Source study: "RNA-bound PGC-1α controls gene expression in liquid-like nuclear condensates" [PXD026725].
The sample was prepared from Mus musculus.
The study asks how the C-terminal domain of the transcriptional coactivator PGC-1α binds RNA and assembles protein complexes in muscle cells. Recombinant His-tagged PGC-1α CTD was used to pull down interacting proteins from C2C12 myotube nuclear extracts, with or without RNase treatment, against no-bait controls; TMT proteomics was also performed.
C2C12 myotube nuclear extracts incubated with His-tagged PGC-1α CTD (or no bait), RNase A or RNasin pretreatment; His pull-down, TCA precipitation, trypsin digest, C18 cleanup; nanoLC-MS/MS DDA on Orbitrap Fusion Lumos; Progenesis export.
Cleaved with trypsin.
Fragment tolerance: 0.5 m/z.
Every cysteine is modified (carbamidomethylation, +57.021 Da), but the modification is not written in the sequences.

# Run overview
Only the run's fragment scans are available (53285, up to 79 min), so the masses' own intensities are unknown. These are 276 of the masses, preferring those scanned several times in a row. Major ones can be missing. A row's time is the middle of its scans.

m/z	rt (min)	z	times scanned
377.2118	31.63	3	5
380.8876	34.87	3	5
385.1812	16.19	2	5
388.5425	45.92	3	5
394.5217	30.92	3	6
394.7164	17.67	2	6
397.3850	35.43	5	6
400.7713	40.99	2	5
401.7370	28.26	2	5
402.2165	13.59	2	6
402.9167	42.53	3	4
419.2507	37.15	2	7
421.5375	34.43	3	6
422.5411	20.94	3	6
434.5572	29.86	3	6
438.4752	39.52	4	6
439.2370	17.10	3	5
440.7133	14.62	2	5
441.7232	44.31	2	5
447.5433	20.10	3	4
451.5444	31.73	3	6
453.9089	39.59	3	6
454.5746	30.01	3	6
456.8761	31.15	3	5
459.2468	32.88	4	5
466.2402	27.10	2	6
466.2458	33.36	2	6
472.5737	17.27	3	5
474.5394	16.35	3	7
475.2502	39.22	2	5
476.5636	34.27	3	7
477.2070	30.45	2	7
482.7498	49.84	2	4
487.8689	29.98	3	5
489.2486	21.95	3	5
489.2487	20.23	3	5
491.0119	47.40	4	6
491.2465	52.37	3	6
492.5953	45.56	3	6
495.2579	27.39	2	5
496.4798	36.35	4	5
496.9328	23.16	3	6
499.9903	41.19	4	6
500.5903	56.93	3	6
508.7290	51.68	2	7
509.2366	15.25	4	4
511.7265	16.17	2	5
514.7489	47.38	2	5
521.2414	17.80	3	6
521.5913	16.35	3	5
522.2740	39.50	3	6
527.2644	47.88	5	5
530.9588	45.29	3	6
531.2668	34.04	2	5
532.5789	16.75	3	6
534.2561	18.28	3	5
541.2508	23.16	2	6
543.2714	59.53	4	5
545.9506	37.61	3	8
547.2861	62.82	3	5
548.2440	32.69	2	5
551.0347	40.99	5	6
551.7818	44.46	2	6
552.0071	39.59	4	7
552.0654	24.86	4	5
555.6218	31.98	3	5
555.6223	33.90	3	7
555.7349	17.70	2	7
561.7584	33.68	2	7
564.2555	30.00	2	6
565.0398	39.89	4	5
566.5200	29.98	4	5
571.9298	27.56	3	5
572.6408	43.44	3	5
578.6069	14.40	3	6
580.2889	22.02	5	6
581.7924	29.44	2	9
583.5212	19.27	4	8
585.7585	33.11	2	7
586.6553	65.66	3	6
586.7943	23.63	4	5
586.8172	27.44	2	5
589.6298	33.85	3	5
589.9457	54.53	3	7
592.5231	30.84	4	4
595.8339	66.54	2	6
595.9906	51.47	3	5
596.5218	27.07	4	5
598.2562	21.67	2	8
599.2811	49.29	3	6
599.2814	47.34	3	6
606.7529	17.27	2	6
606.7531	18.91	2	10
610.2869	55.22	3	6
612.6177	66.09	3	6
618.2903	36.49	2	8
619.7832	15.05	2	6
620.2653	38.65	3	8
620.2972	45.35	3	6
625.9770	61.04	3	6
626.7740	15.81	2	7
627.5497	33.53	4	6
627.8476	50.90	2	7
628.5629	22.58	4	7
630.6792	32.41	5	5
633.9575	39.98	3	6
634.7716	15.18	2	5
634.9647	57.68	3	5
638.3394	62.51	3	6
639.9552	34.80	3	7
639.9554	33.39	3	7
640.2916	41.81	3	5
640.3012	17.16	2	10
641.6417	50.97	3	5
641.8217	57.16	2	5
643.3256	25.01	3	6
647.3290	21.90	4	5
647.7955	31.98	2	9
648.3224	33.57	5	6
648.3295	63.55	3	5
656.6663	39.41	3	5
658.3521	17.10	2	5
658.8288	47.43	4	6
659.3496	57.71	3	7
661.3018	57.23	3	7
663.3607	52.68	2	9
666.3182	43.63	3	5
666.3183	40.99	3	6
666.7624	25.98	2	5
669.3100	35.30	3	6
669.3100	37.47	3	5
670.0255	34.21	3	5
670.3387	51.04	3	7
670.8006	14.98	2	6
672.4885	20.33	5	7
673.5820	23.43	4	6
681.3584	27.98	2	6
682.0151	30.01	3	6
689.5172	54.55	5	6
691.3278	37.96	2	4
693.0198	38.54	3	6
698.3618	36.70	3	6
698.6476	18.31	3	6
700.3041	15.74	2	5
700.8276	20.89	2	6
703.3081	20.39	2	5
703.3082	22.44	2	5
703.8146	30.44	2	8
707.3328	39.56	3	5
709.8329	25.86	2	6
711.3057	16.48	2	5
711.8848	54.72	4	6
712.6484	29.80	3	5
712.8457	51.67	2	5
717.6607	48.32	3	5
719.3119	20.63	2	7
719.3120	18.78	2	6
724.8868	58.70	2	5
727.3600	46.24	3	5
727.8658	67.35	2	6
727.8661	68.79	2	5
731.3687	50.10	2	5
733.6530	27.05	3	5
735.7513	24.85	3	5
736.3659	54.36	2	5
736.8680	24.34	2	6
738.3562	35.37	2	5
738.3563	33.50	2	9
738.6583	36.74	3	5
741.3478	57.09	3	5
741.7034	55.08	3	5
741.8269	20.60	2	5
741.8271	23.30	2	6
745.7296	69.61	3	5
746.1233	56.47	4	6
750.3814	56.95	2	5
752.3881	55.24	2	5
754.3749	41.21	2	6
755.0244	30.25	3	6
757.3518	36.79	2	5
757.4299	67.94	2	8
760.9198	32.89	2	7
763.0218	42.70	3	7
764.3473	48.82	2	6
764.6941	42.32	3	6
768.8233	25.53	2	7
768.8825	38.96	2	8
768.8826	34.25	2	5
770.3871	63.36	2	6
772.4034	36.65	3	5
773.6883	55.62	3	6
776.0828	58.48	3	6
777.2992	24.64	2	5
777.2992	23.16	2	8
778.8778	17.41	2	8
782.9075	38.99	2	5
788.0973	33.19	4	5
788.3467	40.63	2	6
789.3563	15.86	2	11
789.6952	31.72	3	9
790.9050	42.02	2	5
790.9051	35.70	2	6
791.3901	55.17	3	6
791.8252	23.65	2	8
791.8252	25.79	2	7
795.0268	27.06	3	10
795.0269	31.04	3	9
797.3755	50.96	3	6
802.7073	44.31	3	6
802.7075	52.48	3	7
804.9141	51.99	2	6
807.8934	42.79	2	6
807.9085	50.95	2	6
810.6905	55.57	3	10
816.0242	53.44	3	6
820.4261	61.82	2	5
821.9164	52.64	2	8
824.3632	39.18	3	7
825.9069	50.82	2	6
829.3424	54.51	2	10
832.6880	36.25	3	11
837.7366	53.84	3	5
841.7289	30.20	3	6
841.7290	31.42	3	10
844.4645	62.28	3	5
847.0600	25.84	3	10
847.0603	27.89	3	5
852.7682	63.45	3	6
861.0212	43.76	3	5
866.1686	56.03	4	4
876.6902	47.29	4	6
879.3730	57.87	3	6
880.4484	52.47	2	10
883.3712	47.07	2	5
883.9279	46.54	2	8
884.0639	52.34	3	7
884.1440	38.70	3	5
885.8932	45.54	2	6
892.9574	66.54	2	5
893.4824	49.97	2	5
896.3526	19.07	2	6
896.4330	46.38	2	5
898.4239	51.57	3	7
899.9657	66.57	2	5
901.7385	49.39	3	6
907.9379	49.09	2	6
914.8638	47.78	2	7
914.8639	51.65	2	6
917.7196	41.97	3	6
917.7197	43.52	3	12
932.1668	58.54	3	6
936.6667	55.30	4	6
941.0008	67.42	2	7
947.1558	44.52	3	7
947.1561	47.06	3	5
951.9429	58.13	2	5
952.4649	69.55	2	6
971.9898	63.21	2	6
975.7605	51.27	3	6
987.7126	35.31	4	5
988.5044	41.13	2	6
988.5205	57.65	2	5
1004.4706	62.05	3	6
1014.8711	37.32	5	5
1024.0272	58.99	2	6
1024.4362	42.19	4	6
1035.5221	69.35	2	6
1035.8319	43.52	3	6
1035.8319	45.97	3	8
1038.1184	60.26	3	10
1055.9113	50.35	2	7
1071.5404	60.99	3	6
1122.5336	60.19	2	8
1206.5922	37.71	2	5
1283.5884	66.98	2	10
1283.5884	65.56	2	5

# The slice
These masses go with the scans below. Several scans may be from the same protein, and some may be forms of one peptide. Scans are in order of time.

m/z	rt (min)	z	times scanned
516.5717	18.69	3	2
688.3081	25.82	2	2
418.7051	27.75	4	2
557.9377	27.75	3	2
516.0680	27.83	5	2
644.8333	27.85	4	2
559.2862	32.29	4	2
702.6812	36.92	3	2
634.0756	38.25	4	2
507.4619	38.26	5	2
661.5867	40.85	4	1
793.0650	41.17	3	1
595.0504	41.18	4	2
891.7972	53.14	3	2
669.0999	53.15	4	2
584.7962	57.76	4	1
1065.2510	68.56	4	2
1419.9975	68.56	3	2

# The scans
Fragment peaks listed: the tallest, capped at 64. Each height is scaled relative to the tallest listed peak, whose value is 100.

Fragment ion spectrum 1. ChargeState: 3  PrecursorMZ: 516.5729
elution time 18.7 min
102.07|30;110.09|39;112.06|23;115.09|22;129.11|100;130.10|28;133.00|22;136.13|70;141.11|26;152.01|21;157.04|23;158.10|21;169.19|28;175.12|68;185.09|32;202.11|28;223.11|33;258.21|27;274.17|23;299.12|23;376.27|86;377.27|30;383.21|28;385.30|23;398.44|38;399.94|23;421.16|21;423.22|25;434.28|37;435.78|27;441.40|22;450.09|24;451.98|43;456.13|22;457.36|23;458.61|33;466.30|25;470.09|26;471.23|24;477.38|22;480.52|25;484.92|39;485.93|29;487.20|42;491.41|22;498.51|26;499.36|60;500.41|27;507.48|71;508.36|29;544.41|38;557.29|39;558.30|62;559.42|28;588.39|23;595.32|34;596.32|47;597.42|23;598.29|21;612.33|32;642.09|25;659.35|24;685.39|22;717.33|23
Best candidate: RQLTCTEEM[Oxidation]AHR
Assignment confidence: high
Next best: nothing close
Source protein: Na(+)/H(+) exchange regulatory cofactor NHE-RF2 (Nherf2, Q9JHL1)
Annotation: 110.09 H immonium | 129.11 a1+ | 175.12 y1+ | 383.21 y3+ | 398.44 b3+ | 499.36 b4+ | 500.41 b4+ isotope | 659.35 y5+ or b5+

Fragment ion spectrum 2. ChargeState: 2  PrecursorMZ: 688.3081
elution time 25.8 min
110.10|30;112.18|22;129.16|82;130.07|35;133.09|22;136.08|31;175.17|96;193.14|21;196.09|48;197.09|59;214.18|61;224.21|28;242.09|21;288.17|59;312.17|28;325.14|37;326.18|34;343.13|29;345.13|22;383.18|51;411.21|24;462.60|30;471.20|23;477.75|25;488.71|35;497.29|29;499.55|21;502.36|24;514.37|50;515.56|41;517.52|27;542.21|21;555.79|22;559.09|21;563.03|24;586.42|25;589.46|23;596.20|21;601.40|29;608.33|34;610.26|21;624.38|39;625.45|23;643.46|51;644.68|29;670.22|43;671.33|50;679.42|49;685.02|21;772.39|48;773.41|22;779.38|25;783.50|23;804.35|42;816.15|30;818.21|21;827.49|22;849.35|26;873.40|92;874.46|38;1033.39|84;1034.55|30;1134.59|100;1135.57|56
Best candidate: QLTCTEEMAHR
Assignment confidence: very high
Next best: nothing close
Source protein: Na(+)/H(+) exchange regulatory cofactor NHE-RF2 (Nherf2, Q9JHL1)
Annotation: 110.10 H immonium | 175.17 y1+ | 214.18 a2+ | 224.21 b2-H2O+ | 242.09 b2+ | 312.17 y2+ | 325.14 b3-H2O+ | 343.13 b3+ | 383.18 y3+ | 497.29 y4-NH3+ | 514.37 y4+ | 517.52 y8++ | 586.42 b5-H2O+ | 601.40 b10++ | 624.38 y10++ | 643.46 y5+ | 679.42 p-H2O++ | 772.39 y6+ | 773.41 y6+ isotope | 873.40 y7+ | 874.46 y7+ isotope | 1033.39 y8+ | 1034.55 y8+ isotope | 1134.59 y9+ | 1135.57 y9+ isotope

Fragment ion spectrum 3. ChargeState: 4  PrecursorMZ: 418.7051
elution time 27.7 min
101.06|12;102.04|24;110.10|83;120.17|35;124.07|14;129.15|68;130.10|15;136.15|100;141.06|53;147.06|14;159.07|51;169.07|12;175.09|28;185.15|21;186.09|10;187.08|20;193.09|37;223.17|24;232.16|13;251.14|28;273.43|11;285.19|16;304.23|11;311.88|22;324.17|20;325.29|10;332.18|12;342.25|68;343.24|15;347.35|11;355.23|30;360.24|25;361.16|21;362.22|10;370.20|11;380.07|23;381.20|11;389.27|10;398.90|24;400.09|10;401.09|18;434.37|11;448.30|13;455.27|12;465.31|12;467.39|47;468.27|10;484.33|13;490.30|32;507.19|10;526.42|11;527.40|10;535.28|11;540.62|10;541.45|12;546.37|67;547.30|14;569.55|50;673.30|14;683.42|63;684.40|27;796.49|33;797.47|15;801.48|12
Best candidate: GEQGYGFHLHGEKGR
Assignment confidence: very high
Next best: nothing close
Source protein: Na(+)/H(+) exchange regulatory cofactor NHE-RF2 (Nherf2, Q9JHL1)
Annotation: 110.10 H immonium | 120.17 F immonium | 136.15 Y immonium | 159.07 a2+ | 169.07 b2-H2O+ | 175.09 y1+ | 187.08 b2+ | 232.16 y2+ | 342.25 y3-H2O+ or y6++ | 360.24 y3+ | 370.20 b7++ | 398.90 y7++ | 467.39 y8++ | 535.28 b5+ | 546.37 y5+ | 547.30 y5+ isotope | 569.55 y10++ | 683.42 y6+ | 684.40 y6+ isotope | 796.49 y7+ | 797.47 y7+ isotope

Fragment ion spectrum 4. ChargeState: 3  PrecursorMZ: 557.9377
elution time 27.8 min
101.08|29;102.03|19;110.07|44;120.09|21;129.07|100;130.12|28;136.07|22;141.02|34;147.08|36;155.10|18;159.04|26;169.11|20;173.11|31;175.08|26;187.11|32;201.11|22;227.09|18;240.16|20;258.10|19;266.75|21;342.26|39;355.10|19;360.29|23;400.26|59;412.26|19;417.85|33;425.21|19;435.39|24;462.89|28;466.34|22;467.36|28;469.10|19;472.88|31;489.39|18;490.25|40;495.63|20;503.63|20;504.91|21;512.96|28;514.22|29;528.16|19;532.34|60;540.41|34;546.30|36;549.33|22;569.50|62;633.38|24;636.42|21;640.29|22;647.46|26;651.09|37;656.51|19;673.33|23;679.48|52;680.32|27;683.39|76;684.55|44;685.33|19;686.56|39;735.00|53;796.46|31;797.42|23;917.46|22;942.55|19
Same neutral mass as scan 3, at another charge and at about the same time. Shared peaks include scan 3's b2+, y1+, y3+, y5+, y6+, y7+, y8++ and y10++.
Best candidate: GEQGYGFHLHGEKGR
Assignment confidence: very high
Next best: nothing close
Source protein: Na(+)/H(+) exchange regulatory cofactor NHE-RF2 (Nherf2, Q9JHL1)
Annotation: 110.07 H immonium | 120.09 F immonium | 136.07 Y immonium | 159.04 a2+ | 169.11 b2-H2O+ | 175.08 y1+ | 187.11 b2+ | 342.26 y3-H2O+ or y6++ | 355.10 b4-NH3+ or y9-H2O+++ | 360.29 y3+ | 467.36 y8++ | 489.39 y4+ | 495.63 b9++ | 546.30 y5+ | 569.50 y10++ | 651.09 y11++ | 679.48 y12++ | 683.39 y6+ | 684.55 y6+ isotope | 796.46 y7+

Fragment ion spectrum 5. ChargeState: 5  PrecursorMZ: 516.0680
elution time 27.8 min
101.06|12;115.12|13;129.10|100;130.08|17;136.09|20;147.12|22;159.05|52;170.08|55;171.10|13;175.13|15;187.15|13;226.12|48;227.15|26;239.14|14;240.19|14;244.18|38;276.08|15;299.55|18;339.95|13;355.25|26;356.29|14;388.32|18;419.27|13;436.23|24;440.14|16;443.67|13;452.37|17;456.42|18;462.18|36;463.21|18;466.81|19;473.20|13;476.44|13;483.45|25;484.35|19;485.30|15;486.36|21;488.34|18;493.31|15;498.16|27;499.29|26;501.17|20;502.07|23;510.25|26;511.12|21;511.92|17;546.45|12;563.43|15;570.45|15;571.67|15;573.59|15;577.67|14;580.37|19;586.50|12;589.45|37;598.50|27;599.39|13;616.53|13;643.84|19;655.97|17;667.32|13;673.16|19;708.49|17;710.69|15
Best candidate: WADQKQDSSPQKPQEPKPTGVPK
Assignment confidence: high
Next best: nothing close
Source protein: Nicotinamide/nicotinic acid mononucleotide adenylyltransferase 1 (Nmnat1, Q9EPA7)
Annotation: 129.10 y1-H2O+ | 147.12 y1+ | 159.05 W immonium | 226.12 y2-H2O+ | 244.18 y2+ | 501.17 b4+ | 580.37 y6-H2O+ or y11-H2O++ | 589.45 y11++ | 598.50 y6+ | 599.39 y6+ isotope | 708.49 y7-H2O+ or y13-H2O++

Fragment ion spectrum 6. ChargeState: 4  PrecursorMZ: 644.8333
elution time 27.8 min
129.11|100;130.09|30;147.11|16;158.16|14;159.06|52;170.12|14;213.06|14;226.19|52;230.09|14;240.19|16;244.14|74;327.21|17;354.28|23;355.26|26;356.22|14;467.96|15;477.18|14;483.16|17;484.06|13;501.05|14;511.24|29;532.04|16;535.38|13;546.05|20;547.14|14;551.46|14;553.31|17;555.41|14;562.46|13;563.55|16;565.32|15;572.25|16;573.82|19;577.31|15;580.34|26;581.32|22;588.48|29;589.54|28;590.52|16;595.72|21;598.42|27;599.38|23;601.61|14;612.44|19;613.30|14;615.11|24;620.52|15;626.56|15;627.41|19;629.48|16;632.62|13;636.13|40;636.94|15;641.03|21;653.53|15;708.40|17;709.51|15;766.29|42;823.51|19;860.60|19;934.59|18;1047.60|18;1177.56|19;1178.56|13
Same neutral mass as scan 5, in a different charge state and at about the same time. Recurring here: scan 5's y1+, y2+ and y6+.
Best candidate: WADQKQDSSPQKPQEPKPTGVPK
Assignment confidence: very high
Next best: nothing close
Source protein: Nicotinamide/nicotinic acid mononucleotide adenylyltransferase 1 (Nmnat1, Q9EPA7)
Annotation: 129.11 y1-H2O+ | 147.11 y1+ | 159.06 W immonium | 226.19 y2-H2O+ | 230.09 a2+ | 240.19 b2-H2O+ | 244.14 y2+ | 483.16 b4-H2O+ or y5-H2O+ | 501.05 b4+ or y5+ | 511.24 y14+++ | 572.25 b10++ | 580.34 y6-H2O+ or y11-H2O++ | 598.42 y6+ | 627.41 b11-H2O++ | 629.48 b5+ | 636.13 b11++ | 653.53 y12++ | 708.40 y7-H2O+ or y13-H2O++ | 766.29 y14++ | 823.51 y8+ | 934.59 y9-H2O+ | 1177.56 y11+ | 1178.56 y11+ isotope

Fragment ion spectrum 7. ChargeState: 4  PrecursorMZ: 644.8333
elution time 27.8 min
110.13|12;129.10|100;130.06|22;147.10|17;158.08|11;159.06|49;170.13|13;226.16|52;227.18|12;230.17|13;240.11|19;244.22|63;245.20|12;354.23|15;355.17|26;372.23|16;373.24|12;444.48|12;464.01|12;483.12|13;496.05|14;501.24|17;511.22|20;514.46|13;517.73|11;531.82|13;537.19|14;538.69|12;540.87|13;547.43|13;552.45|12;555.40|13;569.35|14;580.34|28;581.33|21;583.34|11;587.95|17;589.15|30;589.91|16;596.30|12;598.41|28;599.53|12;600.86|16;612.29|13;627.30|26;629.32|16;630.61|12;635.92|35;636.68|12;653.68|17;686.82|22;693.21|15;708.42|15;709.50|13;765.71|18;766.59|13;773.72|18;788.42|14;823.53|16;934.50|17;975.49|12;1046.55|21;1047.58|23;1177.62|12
Same precursor as scan 6 and at about the same time. Recurring here: scan 6's b5+, y1+, y2+, y6+, y8+, y11+ and y12++.
Best candidate: WADQKQDSSPQKPQEPKPTGVPK
Assignment confidence: very high
Next best: nothing close
Source protein: Nicotinamide/nicotinic acid mononucleotide adenylyltransferase 1 (Nmnat1, Q9EPA7)
Annotation: 129.10 y1-H2O+ | 147.10 y1+ | 159.06 W immonium | 226.16 y2-H2O+ | 230.17 a2+ | 240.11 b2-H2O+ | 244.22 y2+ | 355.17 b3-H2O+ | 501.24 b4+ | 540.87 y10++ | 569.35 y16+++ | 580.34 y6-H2O+ or y11-H2O++ | 589.15 y11++ | 598.41 y6+ | 599.53 y6+ isotope | 612.29 b5-NH3+ | 627.30 b11-H2O++ | 629.32 b5+ | 653.68 y12++ | 708.42 y13-H2O++ or y7-H2O+ | 823.53 y8+ | 1046.55 b9+ | 1177.62 y11+

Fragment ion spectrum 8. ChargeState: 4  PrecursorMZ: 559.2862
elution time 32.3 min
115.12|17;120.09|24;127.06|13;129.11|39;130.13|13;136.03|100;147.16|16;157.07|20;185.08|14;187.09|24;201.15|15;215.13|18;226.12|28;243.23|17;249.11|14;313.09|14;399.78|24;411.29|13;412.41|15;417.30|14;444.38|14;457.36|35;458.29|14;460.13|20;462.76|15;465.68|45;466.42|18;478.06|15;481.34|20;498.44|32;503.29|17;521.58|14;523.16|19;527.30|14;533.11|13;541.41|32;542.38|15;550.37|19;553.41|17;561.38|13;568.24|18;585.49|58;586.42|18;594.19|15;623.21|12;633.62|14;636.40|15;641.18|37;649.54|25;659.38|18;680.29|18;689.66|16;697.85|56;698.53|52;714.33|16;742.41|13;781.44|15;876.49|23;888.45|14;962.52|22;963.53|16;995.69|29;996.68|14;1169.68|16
Best candidate: LATGSCSYPQSSPALEKPGRK
Assignment confidence: very high
Next best: nothing close
Source protein: Nicotinamide/nicotinic acid mononucleotide adenylyltransferase 1 (Nmnat1, Q9EPA7)
Annotation: 129.11 y1-H2O+ | 136.03 Y immonium | 147.16 y1+ | 185.08 b2+ | 457.36 y4+ | 458.29 y4+ isotope | 465.68 y13+++ | 498.44 y9++ | 585.49 y5+ | 586.42 y5+ isotope | 649.54 y12++ | 659.38 b7-H2O+ | 697.85 y13++ | 714.33 y6+ | 995.69 y9+ | 996.68 y9+ isotope | 1169.68 y11+

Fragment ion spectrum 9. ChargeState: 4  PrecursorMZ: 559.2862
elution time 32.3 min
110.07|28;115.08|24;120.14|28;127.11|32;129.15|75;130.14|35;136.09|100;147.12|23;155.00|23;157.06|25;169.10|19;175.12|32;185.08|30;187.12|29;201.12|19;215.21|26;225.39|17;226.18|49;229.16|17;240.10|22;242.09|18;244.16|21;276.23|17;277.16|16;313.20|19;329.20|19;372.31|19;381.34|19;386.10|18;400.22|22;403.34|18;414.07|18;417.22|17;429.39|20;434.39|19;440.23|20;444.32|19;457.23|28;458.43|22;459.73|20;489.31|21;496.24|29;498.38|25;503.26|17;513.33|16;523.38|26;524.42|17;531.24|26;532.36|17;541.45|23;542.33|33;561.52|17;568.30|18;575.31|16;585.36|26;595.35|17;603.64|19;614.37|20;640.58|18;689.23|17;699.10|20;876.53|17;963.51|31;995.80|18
Same precursor as scan 8 and at about the same time. Recurring here: scan 8's b2+, y1+, y4+ and y9++.
Best candidate: LATGSCSYPQSSPALEKPGRK
Assignment confidence: high
Next best: nothing close
Source protein: Nicotinamide/nicotinic acid mononucleotide adenylyltransferase 1 (Nmnat1, Q9EPA7)
Annotation: 129.15 y1-H2O+ | 136.09 Y immonium | 147.12 y1+ | 157.06 a2+ | 185.08 b2+ | 440.23 y4-NH3+ | 457.23 y4+ | 498.38 y9++ | 585.36 y5+ or y11++

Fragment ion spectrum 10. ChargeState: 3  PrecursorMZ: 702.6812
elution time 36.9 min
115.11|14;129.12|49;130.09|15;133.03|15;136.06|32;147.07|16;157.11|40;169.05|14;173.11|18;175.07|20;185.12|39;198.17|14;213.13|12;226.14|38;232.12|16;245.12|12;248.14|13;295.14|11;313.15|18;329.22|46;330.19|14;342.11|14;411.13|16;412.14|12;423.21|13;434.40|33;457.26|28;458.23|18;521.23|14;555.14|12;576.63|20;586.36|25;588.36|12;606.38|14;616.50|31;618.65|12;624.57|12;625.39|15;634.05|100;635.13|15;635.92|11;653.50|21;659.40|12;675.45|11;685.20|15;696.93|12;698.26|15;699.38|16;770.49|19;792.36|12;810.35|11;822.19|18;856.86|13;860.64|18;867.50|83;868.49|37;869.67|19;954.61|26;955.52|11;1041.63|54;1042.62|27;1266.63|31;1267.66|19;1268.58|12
Relative to scan 8, the neutral mass is about 128.09 Da lighter. Shared peaks include that scan's b2+. Moved by the same mass, divided by the ion's charge: scan 8's y4+ to 329.22 (y3+ here), y5+ to 457.26 (y4+ here), y6+ to 586.36 (y5+ here), y9+ to 867.50 (y8+ here), y9++ to 434.40 (y8++ here).
Best candidate: LATGSCSYPQSSPALEKPGR
Assignment confidence: very high
Next best: nothing close
Source protein: Nicotinamide/nicotinic acid mononucleotide adenylyltransferase 1 (Nmnat1, Q9EPA7)
Annotation: 136.06 Y immonium | 157.11 a2+ or y1-H2O+ | 175.07 y1+ | 185.12 b2+ | 232.12 y2+ | 329.22 y3+ | 423.21 y12+++ | 434.40 y8++ | 457.26 y4+ | 521.23 y10++ | 586.36 y5+ | 634.05 y12++ | 696.93 p-H2O+++ | 699.38 y6+ | 770.49 y7+ | 867.50 y8+ | 868.49 y8+ isotope | 954.61 y9+ | 955.52 y9+ isotope | 1041.63 y10+ | 1042.62 y10+ isotope | 1266.63 y12+ | 1267.66 y12+ isotope

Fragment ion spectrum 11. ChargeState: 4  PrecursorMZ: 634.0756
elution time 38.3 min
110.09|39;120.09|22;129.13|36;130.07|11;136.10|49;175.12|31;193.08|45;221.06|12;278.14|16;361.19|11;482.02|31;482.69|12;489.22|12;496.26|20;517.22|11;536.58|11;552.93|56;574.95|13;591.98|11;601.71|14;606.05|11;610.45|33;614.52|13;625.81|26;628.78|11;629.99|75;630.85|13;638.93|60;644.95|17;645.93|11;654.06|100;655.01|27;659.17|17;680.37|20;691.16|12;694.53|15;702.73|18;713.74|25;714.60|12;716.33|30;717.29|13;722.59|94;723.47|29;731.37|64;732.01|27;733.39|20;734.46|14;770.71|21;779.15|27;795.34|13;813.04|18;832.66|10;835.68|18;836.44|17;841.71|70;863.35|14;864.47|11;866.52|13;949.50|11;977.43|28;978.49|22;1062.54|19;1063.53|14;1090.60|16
Best candidate: RGPQGYGFNLHSDKSRPGQYIR
Assignment confidence: very high
Next best: nothing close
Source protein: Na(+)/H(+) exchange regulatory cofactor NHE-RF2 (Nherf2, Q9JHL1)
Annotation: 110.09 H immonium | 120.09 F immonium | 129.13 a1+ | 136.10 Y immonium | 175.12 y1+ | 482.02 y12+++ | 489.22 b9++ or y8++ | 496.26 b5+ | 552.93 y9++ | 610.45 y10++ | 614.52 b11++ | 625.81 y16+++ | 654.06 y11++ | 659.17 b6+ | 716.33 b7+ | 717.29 b7+ isotope | 722.59 y12++ | 733.39 y6+ | 779.15 y13++ | 863.35 b8+ | 949.50 b17++ or a9+ | 977.43 b9+ | 978.49 b9+ isotope | 1062.54 a10+ | 1090.60 b10+

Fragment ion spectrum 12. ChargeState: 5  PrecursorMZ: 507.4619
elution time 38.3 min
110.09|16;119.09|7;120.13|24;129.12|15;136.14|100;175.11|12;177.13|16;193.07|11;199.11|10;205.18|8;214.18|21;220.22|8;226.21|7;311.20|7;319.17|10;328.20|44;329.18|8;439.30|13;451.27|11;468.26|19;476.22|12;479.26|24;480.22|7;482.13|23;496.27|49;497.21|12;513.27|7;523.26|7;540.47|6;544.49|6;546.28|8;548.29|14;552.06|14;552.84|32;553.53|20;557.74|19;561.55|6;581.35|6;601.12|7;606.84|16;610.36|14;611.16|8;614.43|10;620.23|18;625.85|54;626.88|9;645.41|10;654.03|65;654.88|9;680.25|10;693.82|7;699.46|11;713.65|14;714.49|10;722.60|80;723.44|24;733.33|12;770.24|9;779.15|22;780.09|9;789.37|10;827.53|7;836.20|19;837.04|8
The same neutral mass as scan 11, at another charge and at about the same time. Recurring here: scan 11's y6+, y9++, y10++, y11++, y12++, y12+++, y13++ and y16+++.
Best candidate: RGPQGYGFNLHSDKSRPGQYIR
Assignment confidence: very high
Next best: nothing close
Source protein: Na(+)/H(+) exchange regulatory cofactor NHE-RF2 (Nherf2, Q9JHL1)
Annotation: 110.09 H immonium | 120.13 F immonium | 129.12 a1+ | 136.14 Y immonium | 175.11 y1+ | 214.18 b2+ | 220.22 b4++ | 226.21 y3++ | 311.20 b3+ | 439.30 b4+ | 451.27 y3+ | 479.26 b5-NH3+ | 480.22 b5-NH3+ isotope | 482.13 y12+++ | 496.27 b5+ | 497.21 b5+ isotope | 552.84 y9++ | 606.84 y15+++ | 610.36 y10++ | 614.43 b11++ | 625.85 y16+++ | 654.03 y11++ | 680.25 y17+++ | 722.60 y12++ | 733.33 y6+ | 779.15 y13++ | 836.20 y14++

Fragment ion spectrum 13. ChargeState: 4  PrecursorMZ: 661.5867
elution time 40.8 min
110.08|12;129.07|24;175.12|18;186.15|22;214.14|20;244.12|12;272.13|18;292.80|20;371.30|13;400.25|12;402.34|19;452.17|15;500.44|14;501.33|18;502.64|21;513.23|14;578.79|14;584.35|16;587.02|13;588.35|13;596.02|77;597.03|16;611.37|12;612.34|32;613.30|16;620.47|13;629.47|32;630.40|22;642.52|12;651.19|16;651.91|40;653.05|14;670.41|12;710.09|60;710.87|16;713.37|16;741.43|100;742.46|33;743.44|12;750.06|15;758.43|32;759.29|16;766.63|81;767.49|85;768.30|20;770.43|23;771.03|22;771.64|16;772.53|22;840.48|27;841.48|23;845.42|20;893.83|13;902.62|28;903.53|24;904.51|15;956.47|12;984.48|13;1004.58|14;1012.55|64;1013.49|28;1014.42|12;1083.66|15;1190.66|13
Best candidate: AGDRLVEVNGVN[Deamidated]VEGETHHQVVQR
Assignment confidence: low
Next best: AGDRLVEVN[Deamidated]GVNVEGETHHQVVQR, very low
Source protein: Na(+)/H(+) exchange regulatory cofactor NHE-RF2 (Nherf2, Q9JHL1)
Annotation for the first candidate: 110.08 H immonium | 129.07 b2+ | 175.12 y1+ | 244.12 b3+ | 371.30 b7++ | 400.25 b4+ | 402.34 y3+ | 501.33 y4+ | 513.23 b5+ | 584.35 a6+ | 596.02 y10++ | 611.37 y5-H2O+ | 612.34 b6+ | 629.47 y5+ | 710.09 y12++ | 741.43 b7+ | 742.46 b7+ isotope | 758.43 y13-H2O++ | 766.63 y6+ | 767.49 y13++ | 840.48 b8+ | 845.42 y15++ | 902.62 y16++ | 903.53 y7+ | 904.51 y7+ isotope | 1004.58 y8+ | 1190.66 y10+

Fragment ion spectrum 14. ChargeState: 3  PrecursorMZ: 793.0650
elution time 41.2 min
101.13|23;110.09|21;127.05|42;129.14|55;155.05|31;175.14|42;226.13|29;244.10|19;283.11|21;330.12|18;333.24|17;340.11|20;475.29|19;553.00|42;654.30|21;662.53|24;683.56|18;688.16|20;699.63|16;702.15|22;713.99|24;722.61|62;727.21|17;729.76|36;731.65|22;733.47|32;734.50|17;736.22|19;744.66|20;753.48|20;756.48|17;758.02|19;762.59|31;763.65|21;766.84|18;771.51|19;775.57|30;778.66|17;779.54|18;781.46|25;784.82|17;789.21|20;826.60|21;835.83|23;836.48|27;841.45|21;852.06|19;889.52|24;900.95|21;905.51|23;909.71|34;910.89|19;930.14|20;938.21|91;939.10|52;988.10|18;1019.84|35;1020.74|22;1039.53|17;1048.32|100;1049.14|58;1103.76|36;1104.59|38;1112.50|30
Relative to scan 12, the neutral mass is about 156.10 Da lighter. Shared peaks include that scan's y1+, y3++, y6+, y9++, y12++ and y14++. Shifted by that mass: that scan's b3+ to 155.05 (b2+ here), b4+ to 283.11 (b3+ here), b5+ to 340.11 (b4+ here).
Best candidate: GPQGYGFNLHSDKSRPGQYIR
Assignment confidence: very high
Next best: nothing close
Source protein: Na(+)/H(+) exchange regulatory cofactor NHE-RF2 (Nherf2, Q9JHL1)
Annotation: 110.09 H immonium | 127.05 a2+ | 155.05 b2+ | 175.14 y1+ | 226.13 y3++ | 283.11 b3+ | 340.11 b4+ | 475.29 a5+ | 553.00 y9++ | 722.61 y12++ | 733.47 y6+ | 734.50 y6+ isotope | 835.83 y14++ | 889.52 y7+ | 909.71 y15++ | 938.21 y16++ | 1019.84 y17++ | 1048.32 y18++ | 1104.59 y9+ | 1112.50 y19++

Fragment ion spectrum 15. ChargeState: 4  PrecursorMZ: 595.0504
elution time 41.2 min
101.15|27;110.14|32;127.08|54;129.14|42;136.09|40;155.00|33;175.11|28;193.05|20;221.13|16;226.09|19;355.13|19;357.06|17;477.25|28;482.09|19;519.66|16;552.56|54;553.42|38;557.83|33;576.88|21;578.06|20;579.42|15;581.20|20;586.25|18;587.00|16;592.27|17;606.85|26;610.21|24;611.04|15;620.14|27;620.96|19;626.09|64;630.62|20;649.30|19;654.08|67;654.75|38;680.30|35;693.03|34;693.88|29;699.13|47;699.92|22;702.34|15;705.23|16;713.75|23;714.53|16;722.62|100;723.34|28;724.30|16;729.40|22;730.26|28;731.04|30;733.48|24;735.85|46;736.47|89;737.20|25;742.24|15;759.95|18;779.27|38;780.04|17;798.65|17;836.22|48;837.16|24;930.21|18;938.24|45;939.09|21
Same neutral mass as scan 14, in a different charge state and at about the same time. Shared peaks include scan 14's b2+, y1+, y3++, y6+, y12++, y14++ and y16++.
Best candidate: GPQGYGFNLHSDKSRPGQYIR
Assignment confidence: very high
Next best: nothing close
Source protein: Na(+)/H(+) exchange regulatory cofactor NHE-RF2 (Nherf2, Q9JHL1)
Annotation: 110.14 H immonium | 127.08 a2+ | 136.09 Y immonium | 155.00 b2+ | 175.11 y1+ | 226.09 y3++ | 482.09 y12+++ | 557.83 y14+++ | 579.42 y4+ | 606.85 y15+++ | 610.21 y10++ | 626.09 y16+++ | 654.08 y11++ | 680.30 y17+++ | 699.13 y18+++ | 722.62 y12++ | 733.48 y6+ | 779.27 y13++ | 836.22 y14++ | 938.24 y16++

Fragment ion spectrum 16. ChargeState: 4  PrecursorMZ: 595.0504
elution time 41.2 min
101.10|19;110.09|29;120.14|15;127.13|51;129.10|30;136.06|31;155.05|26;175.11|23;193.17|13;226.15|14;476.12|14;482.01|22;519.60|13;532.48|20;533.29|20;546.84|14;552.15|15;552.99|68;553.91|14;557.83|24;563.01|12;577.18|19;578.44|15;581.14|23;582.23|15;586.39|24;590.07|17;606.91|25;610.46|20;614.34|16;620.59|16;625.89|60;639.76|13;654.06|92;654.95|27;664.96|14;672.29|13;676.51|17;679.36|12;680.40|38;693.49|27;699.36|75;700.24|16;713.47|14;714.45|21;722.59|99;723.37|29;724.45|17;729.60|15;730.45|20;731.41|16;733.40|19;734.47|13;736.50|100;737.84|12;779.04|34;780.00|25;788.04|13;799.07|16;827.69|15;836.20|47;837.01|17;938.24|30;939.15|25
The same precursor as scan 15 and at about the same time. The peaks in common include that scan's y12++, y13++, y14++, y15+++, y16++, y16+++, y17+++ and y18+++.
Best candidate: GPQGYGFNLHSDKSRPGQYIR
Assignment confidence: very high
Next best: nothing close
Source protein: Na(+)/H(+) exchange regulatory cofactor NHE-RF2 (Nherf2, Q9JHL1)
Annotation: 110.09 H immonium | 120.14 F immonium | 127.13 a2+ | 136.06 Y immonium | 155.05 b2+ | 175.11 y1+ | 552.99 y9++ | 606.91 y15+++ | 610.46 y10++ | 625.89 y16+++ | 654.06 y11++ | 680.40 y17+++ | 699.36 y18+++ | 722.59 y12++ | 733.40 y6+ | 779.04 y13++ | 836.20 y14++ | 938.24 y16++

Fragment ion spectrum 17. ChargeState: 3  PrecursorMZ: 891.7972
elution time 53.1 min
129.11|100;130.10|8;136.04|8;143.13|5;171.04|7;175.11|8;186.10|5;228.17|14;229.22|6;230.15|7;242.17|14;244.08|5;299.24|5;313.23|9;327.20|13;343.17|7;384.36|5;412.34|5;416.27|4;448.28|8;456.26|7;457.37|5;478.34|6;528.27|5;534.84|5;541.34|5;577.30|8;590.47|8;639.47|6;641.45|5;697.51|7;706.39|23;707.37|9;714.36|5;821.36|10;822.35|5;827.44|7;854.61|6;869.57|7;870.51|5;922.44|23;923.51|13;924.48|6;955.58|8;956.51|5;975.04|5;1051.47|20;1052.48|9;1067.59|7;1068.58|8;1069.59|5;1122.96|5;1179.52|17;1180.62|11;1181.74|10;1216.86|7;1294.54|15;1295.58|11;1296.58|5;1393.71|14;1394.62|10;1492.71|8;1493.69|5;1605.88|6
Best candidate: IKAVEGQTQLLVVDKETDEELCR
Assignment confidence: very high
Next best: nothing close
Source protein: Na(+)/H(+) exchange regulatory cofactor NHE-RF2 (Nherf2, Q9JHL1)
Annotation: 175.11 y1+ | 242.17 b2+ | 313.23 b3+ | 384.36 a4+ | 412.34 b4+ | 448.28 y3+ | 478.34 b9++ | 534.84 b10++ | 541.34 b5+ | 577.30 y4+ | 590.47 y9++ | 697.51 y11++ | 706.39 y5+ | 707.37 y5+ isotope | 821.36 y6+ | 822.35 y6+ isotope | 827.44 b8+ | 922.44 y7+ | 923.51 y7+ isotope | 955.58 b9+ | 956.51 b9+ isotope | 1051.47 y8+ | 1052.48 y8+ isotope | 1068.58 b10+ | 1069.59 b10+ isotope | 1179.52 y9+ | 1180.62 y9+ isotope | 1216.86 y21++ | 1294.54 y10+ | 1295.58 y10+ isotope | 1393.71 y11+ | 1394.62 y11+ isotope | 1492.71 y12+ | 1493.69 y12+ isotope | 1605.88 y13+

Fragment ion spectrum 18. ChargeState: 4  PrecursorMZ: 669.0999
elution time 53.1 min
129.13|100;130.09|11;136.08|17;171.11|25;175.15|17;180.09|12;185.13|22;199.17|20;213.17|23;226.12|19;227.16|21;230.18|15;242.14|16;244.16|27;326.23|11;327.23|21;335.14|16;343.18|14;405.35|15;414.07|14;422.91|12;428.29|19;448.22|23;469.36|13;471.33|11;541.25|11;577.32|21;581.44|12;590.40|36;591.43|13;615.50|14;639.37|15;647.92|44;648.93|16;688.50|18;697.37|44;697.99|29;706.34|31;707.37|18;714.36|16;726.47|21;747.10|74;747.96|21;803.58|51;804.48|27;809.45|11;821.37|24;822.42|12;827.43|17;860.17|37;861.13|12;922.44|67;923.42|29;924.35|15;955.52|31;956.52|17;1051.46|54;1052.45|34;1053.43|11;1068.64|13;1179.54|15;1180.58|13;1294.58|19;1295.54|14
Same neutral mass as scan 17, in a different charge state and at about the same time. Shared peaks include that scan's y5+, y6+, y7+, y8+, y9+, y9++, y10+ and y11++.
Best candidate: IKAVEGQTQLLVVDKETDEELCR
Assignment confidence: very high
Next best: nothing close
Source protein: Na(+)/H(+) exchange regulatory cofactor NHE-RF2 (Nherf2, Q9JHL1)
Annotation: 175.15 y1+ | 242.14 b2+ | 335.14 y2+ | 448.22 y3+ | 541.25 b5+ | 577.32 y4+ | 590.40 y9++ | 647.92 y10++ | 697.37 y11++ | 706.34 y5+ | 707.37 y5+ isotope | 726.47 b7+ | 747.10 y12++ | 803.58 y13++ | 809.45 b8-H2O+ | 821.37 y6+ | 822.42 y6+ isotope | 827.43 b8+ | 860.17 y14++ | 922.44 y7+ | 923.42 y7+ isotope | 955.52 b9+ | 956.52 b9+ isotope | 1051.46 y8+ | 1052.45 y8+ isotope | 1068.64 b10+ | 1179.54 y9+ | 1180.58 y9+ isotope | 1294.58 y10+ | 1295.54 y10+ isotope

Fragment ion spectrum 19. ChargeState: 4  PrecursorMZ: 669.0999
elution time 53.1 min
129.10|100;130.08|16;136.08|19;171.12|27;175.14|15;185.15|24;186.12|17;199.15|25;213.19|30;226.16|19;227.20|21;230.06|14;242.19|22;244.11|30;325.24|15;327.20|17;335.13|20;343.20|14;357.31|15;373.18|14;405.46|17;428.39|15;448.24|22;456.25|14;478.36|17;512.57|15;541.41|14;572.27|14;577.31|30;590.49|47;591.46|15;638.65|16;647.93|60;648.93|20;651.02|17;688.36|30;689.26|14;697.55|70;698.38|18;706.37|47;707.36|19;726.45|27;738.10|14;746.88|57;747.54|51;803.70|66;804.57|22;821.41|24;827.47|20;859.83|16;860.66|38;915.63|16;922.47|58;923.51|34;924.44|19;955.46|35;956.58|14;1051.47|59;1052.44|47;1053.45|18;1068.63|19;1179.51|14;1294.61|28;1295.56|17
The same precursor as scan 18 and at about the same time. Recurring here: scan 18's y9+, y9++, y10+, y10++, y11++, y12++, y13++ and y14++.
Best candidate: IKAVEGQTQLLVVDKETDEELCR
Assignment confidence: very high
Next best: nothing close
Source protein: Na(+)/H(+) exchange regulatory cofactor NHE-RF2 (Nherf2, Q9JHL1)
Annotation: 175.14 y1+ | 242.19 b2+ | 335.13 y2+ | 448.24 y3+ | 478.36 b9++ | 541.41 b5+ | 577.31 y4+ | 590.49 y9++ | 647.93 y10++ | 688.36 y5-H2O+ or y11-H2O++ | 697.55 y11++ | 706.37 y5+ | 707.36 y5+ isotope | 726.45 b7+ | 746.88 y12++ | 803.70 y13++ | 821.41 y6+ | 827.47 b8+ | 859.83 y14++ | 922.47 y7+ | 923.51 y7+ isotope | 955.46 b9+ | 956.58 b9+ isotope | 1051.47 y8+ | 1052.44 y8+ isotope | 1068.63 b10+ | 1179.51 y9+ | 1294.61 y10+ | 1295.56 y10+ isotope

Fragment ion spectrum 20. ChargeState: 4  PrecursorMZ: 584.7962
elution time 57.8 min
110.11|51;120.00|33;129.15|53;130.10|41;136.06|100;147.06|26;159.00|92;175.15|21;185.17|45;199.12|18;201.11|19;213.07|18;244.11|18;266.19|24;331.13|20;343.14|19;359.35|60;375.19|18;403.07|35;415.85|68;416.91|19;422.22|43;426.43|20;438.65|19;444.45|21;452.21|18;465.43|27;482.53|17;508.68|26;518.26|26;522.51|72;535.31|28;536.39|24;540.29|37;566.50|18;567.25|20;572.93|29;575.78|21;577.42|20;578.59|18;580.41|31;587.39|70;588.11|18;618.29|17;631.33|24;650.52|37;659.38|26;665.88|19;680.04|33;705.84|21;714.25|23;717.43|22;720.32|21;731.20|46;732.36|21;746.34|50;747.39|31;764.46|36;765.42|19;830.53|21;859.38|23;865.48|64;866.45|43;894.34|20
Best candidate: HQSNIHLVNEWITNDISSTK
Assignment confidence: very high
Next best: nothing close
Source protein: Nicotinamide/nicotinic acid mononucleotide adenylyltransferase 1 (Nmnat1, Q9EPA7)
Annotation: 110.11 H immonium | 129.15 y1-H2O+ | 147.06 y1+ | 159.00 W immonium | 266.19 b2+ | 359.35 b6++ | 415.85 b7++ | 422.22 y4+ | 465.43 b8++ | 518.26 y5-NH3+ | 522.51 b9++ | 535.31 y5+ | 650.52 y6+ | 680.04 b11++ | 717.43 b6+ | 764.46 y7+ | 765.42 y7+ isotope | 830.53 b7+ | 865.48 y8+ | 866.45 y8+ isotope

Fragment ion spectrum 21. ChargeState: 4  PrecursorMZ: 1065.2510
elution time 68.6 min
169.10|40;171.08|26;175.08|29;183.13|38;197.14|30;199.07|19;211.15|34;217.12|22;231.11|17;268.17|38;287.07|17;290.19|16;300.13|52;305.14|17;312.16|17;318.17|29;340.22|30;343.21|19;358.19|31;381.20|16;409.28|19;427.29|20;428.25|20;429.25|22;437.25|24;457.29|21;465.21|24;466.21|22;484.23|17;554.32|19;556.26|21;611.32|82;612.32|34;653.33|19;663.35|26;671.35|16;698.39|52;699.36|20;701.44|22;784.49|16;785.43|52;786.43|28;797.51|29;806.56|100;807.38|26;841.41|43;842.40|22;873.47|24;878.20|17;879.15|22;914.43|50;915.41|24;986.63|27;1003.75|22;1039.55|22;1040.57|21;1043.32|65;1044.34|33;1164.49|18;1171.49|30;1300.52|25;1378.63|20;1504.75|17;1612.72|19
Best candidate: TSEFPTPLFSGPLEPVACGSVISEGSPLTEQEESSPSHDR
Assignment confidence: very high
Next best: nothing close
Source protein: SRSF protein kinase 2 (Srpk2, O54781)
Annotation: 171.08 b2-H2O+ | 175.08 y1+ | 290.19 y2+ | 300.13 b3-H2O+ | 318.17 b3+ | 409.28 y3-H2O+ | 427.29 y3+ | 437.25 a4+ or b8++ | 465.21 b4+ | 554.32 b10++ | 611.32 y5+ | 612.32 y5+ isotope | 663.35 b6+ | 698.39 y6+ | 699.36 y6+ isotope | 701.44 y12++ | 785.43 y7+ | 786.43 y7+ isotope | 806.56 y14++ | 873.47 b8+ | 914.43 y8+ | 915.41 y8+ isotope | 986.63 y18++ | 1043.32 y9+ or y19++ | 1164.49 y22++ or b11+ | 1171.49 y10+ | 1300.52 y11+ | 1378.63 y26++

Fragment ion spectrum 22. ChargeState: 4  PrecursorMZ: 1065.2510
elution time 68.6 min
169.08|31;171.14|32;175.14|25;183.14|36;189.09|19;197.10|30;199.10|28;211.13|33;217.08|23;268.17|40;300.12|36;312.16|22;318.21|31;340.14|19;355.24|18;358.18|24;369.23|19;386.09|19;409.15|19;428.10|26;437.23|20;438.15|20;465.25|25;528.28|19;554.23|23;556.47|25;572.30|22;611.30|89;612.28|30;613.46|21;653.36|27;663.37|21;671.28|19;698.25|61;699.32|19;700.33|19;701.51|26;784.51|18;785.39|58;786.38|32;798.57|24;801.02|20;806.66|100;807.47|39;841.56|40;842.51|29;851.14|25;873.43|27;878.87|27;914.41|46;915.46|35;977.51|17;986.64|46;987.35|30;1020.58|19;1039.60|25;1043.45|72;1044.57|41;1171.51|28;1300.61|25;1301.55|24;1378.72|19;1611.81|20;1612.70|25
The same precursor as scan 21 and at about the same time. Shared peaks include that scan's y6+, y7+, y8+, y10+, y11+, y12++, y14++ and y18++.
Best candidate: TSEFPTPLFSGPLEPVACGSVISEGSPLTEQEESSPSHDR
Assignment confidence: high
Next best: nothing close
Source protein: SRSF protein kinase 2 (Srpk2, O54781)
Annotation: 171.14 b2-H2O+ | 175.14 y1+ | 189.09 b2+ | 300.12 b3-H2O+ | 318.21 b3+ | 409.15 y3-H2O+ | 437.23 a4+ or b8++ | 465.25 b4+ | 611.30 y5+ | 612.28 y5+ isotope | 663.37 b6+ | 698.25 y6+ | 699.32 y6+ isotope | 701.51 y12++ | 785.39 y7+ | 786.38 y7+ isotope | 801.02 b15++ | 806.66 y14++ | 873.43 b8+ | 914.41 y8+ | 986.64 y18++ | 1020.58 b9+ | 1043.45 y9+ | 1044.57 y9+ isotope | 1171.51 y10+ | 1300.61 y11+ | 1301.55 y11+ isotope | 1611.81 y14+ | 1612.70 y14+ isotope

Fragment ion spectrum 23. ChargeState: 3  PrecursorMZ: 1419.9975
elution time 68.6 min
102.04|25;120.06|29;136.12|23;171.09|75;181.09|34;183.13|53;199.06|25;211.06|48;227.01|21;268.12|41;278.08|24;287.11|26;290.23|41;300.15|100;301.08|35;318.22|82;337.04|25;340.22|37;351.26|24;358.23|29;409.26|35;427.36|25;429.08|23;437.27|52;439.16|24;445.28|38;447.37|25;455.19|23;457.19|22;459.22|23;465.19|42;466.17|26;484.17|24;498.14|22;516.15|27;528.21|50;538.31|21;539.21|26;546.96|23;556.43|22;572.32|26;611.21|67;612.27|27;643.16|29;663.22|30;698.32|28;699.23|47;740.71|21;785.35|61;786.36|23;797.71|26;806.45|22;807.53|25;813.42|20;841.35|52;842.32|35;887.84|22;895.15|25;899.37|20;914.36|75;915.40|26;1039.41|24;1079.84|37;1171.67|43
Same neutral mass as scan 21, in a different charge state and at about the same time. Recurring here: that scan's y2+, y3+, y5+, y6+, y7+, y8+, y10+ and y14++.
Best candidate: TSEFPTPLFSGPLEPVACGSVISEGSPLTEQEESSPSHDR
Assignment confidence: high
Next best: nothing close
Source protein: SRSF protein kinase 2 (Srpk2, O54781)
Annotation: 120.06 F immonium | 171.09 b2-H2O+ | 290.23 y2+ | 300.15 b3-H2O+ | 318.22 b3+ | 427.36 y3+ | 465.19 b4+ | 611.21 y5+ | 612.27 y5+ isotope | 663.22 b6+ | 698.32 y6+ | 785.35 y7+ | 786.36 y7+ isotope | 806.45 y14++ | 914.36 y8+ | 915.40 y8+ isotope | 1171.67 y10+

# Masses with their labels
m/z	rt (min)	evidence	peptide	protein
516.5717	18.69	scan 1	RQLTCTEEM[Oxidation]AHR	Nherf2
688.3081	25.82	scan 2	QLTCTEEMAHR	Nherf2
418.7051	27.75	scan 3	GEQGYGFHLHGEKGR	Nherf2
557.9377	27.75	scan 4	GEQGYGFHLHGEKGR	Nherf2
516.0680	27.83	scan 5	WADQKQDSSPQKPQEPKPTGVPK	Nmnat1
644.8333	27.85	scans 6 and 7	WADQKQDSSPQKPQEPKPTGVPK	Nmnat1
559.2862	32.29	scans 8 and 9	LATGSCSYPQSSPALEKPGRK	Nmnat1
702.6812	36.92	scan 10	LATGSCSYPQSSPALEKPGR	Nmnat1
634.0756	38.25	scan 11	RGPQGYGFNLHSDKSRPGQYIR	Nherf2
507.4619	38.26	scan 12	RGPQGYGFNLHSDKSRPGQYIR	Nherf2
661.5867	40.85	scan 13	AGDRLVEVNGVN[Deamidated]VEGETHHQVVQR (site uncertain)	Nherf2
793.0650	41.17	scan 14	GPQGYGFNLHSDKSRPGQYIR	Nherf2
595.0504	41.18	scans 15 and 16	GPQGYGFNLHSDKSRPGQYIR	Nherf2
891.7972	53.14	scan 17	IKAVEGQTQLLVVDKETDEELCR	Nherf2
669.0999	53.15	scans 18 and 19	IKAVEGQTQLLVVDKETDEELCR	Nherf2
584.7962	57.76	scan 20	HQSNIHLVNEWITNDISSTK	Nmnat1
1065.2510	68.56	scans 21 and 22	TSEFPTPLFSGPLEPVACGSVISEGSPLTEQEESSPSHDR	Srpk2
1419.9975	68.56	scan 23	TSEFPTPLFSGPLEPVACGSVISEGSPLTEQEESSPSHDR	Srpk2

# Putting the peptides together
- Scans 1, 2, 3, 4, 11, 12, 13, 14, 15, 16, 17, 18 and 19: 7 peptides of Na(+)/H(+) exchange regulatory cofactor NHE-RF2 (Nherf2, Q9JHL1). These scans cover residues 17-31, 52-110 and 156-177 of its 337 residues.
- Scans 5, 6, 7, 8, 9, 10 and 20: 4 peptides of Nicotinamide/nicotinic acid mononucleotide adenylyltransferase 1 (Nmnat1, Q9EPA7). These scans cover residues 106-126, 129-151 and 207-226 of its 285 residues.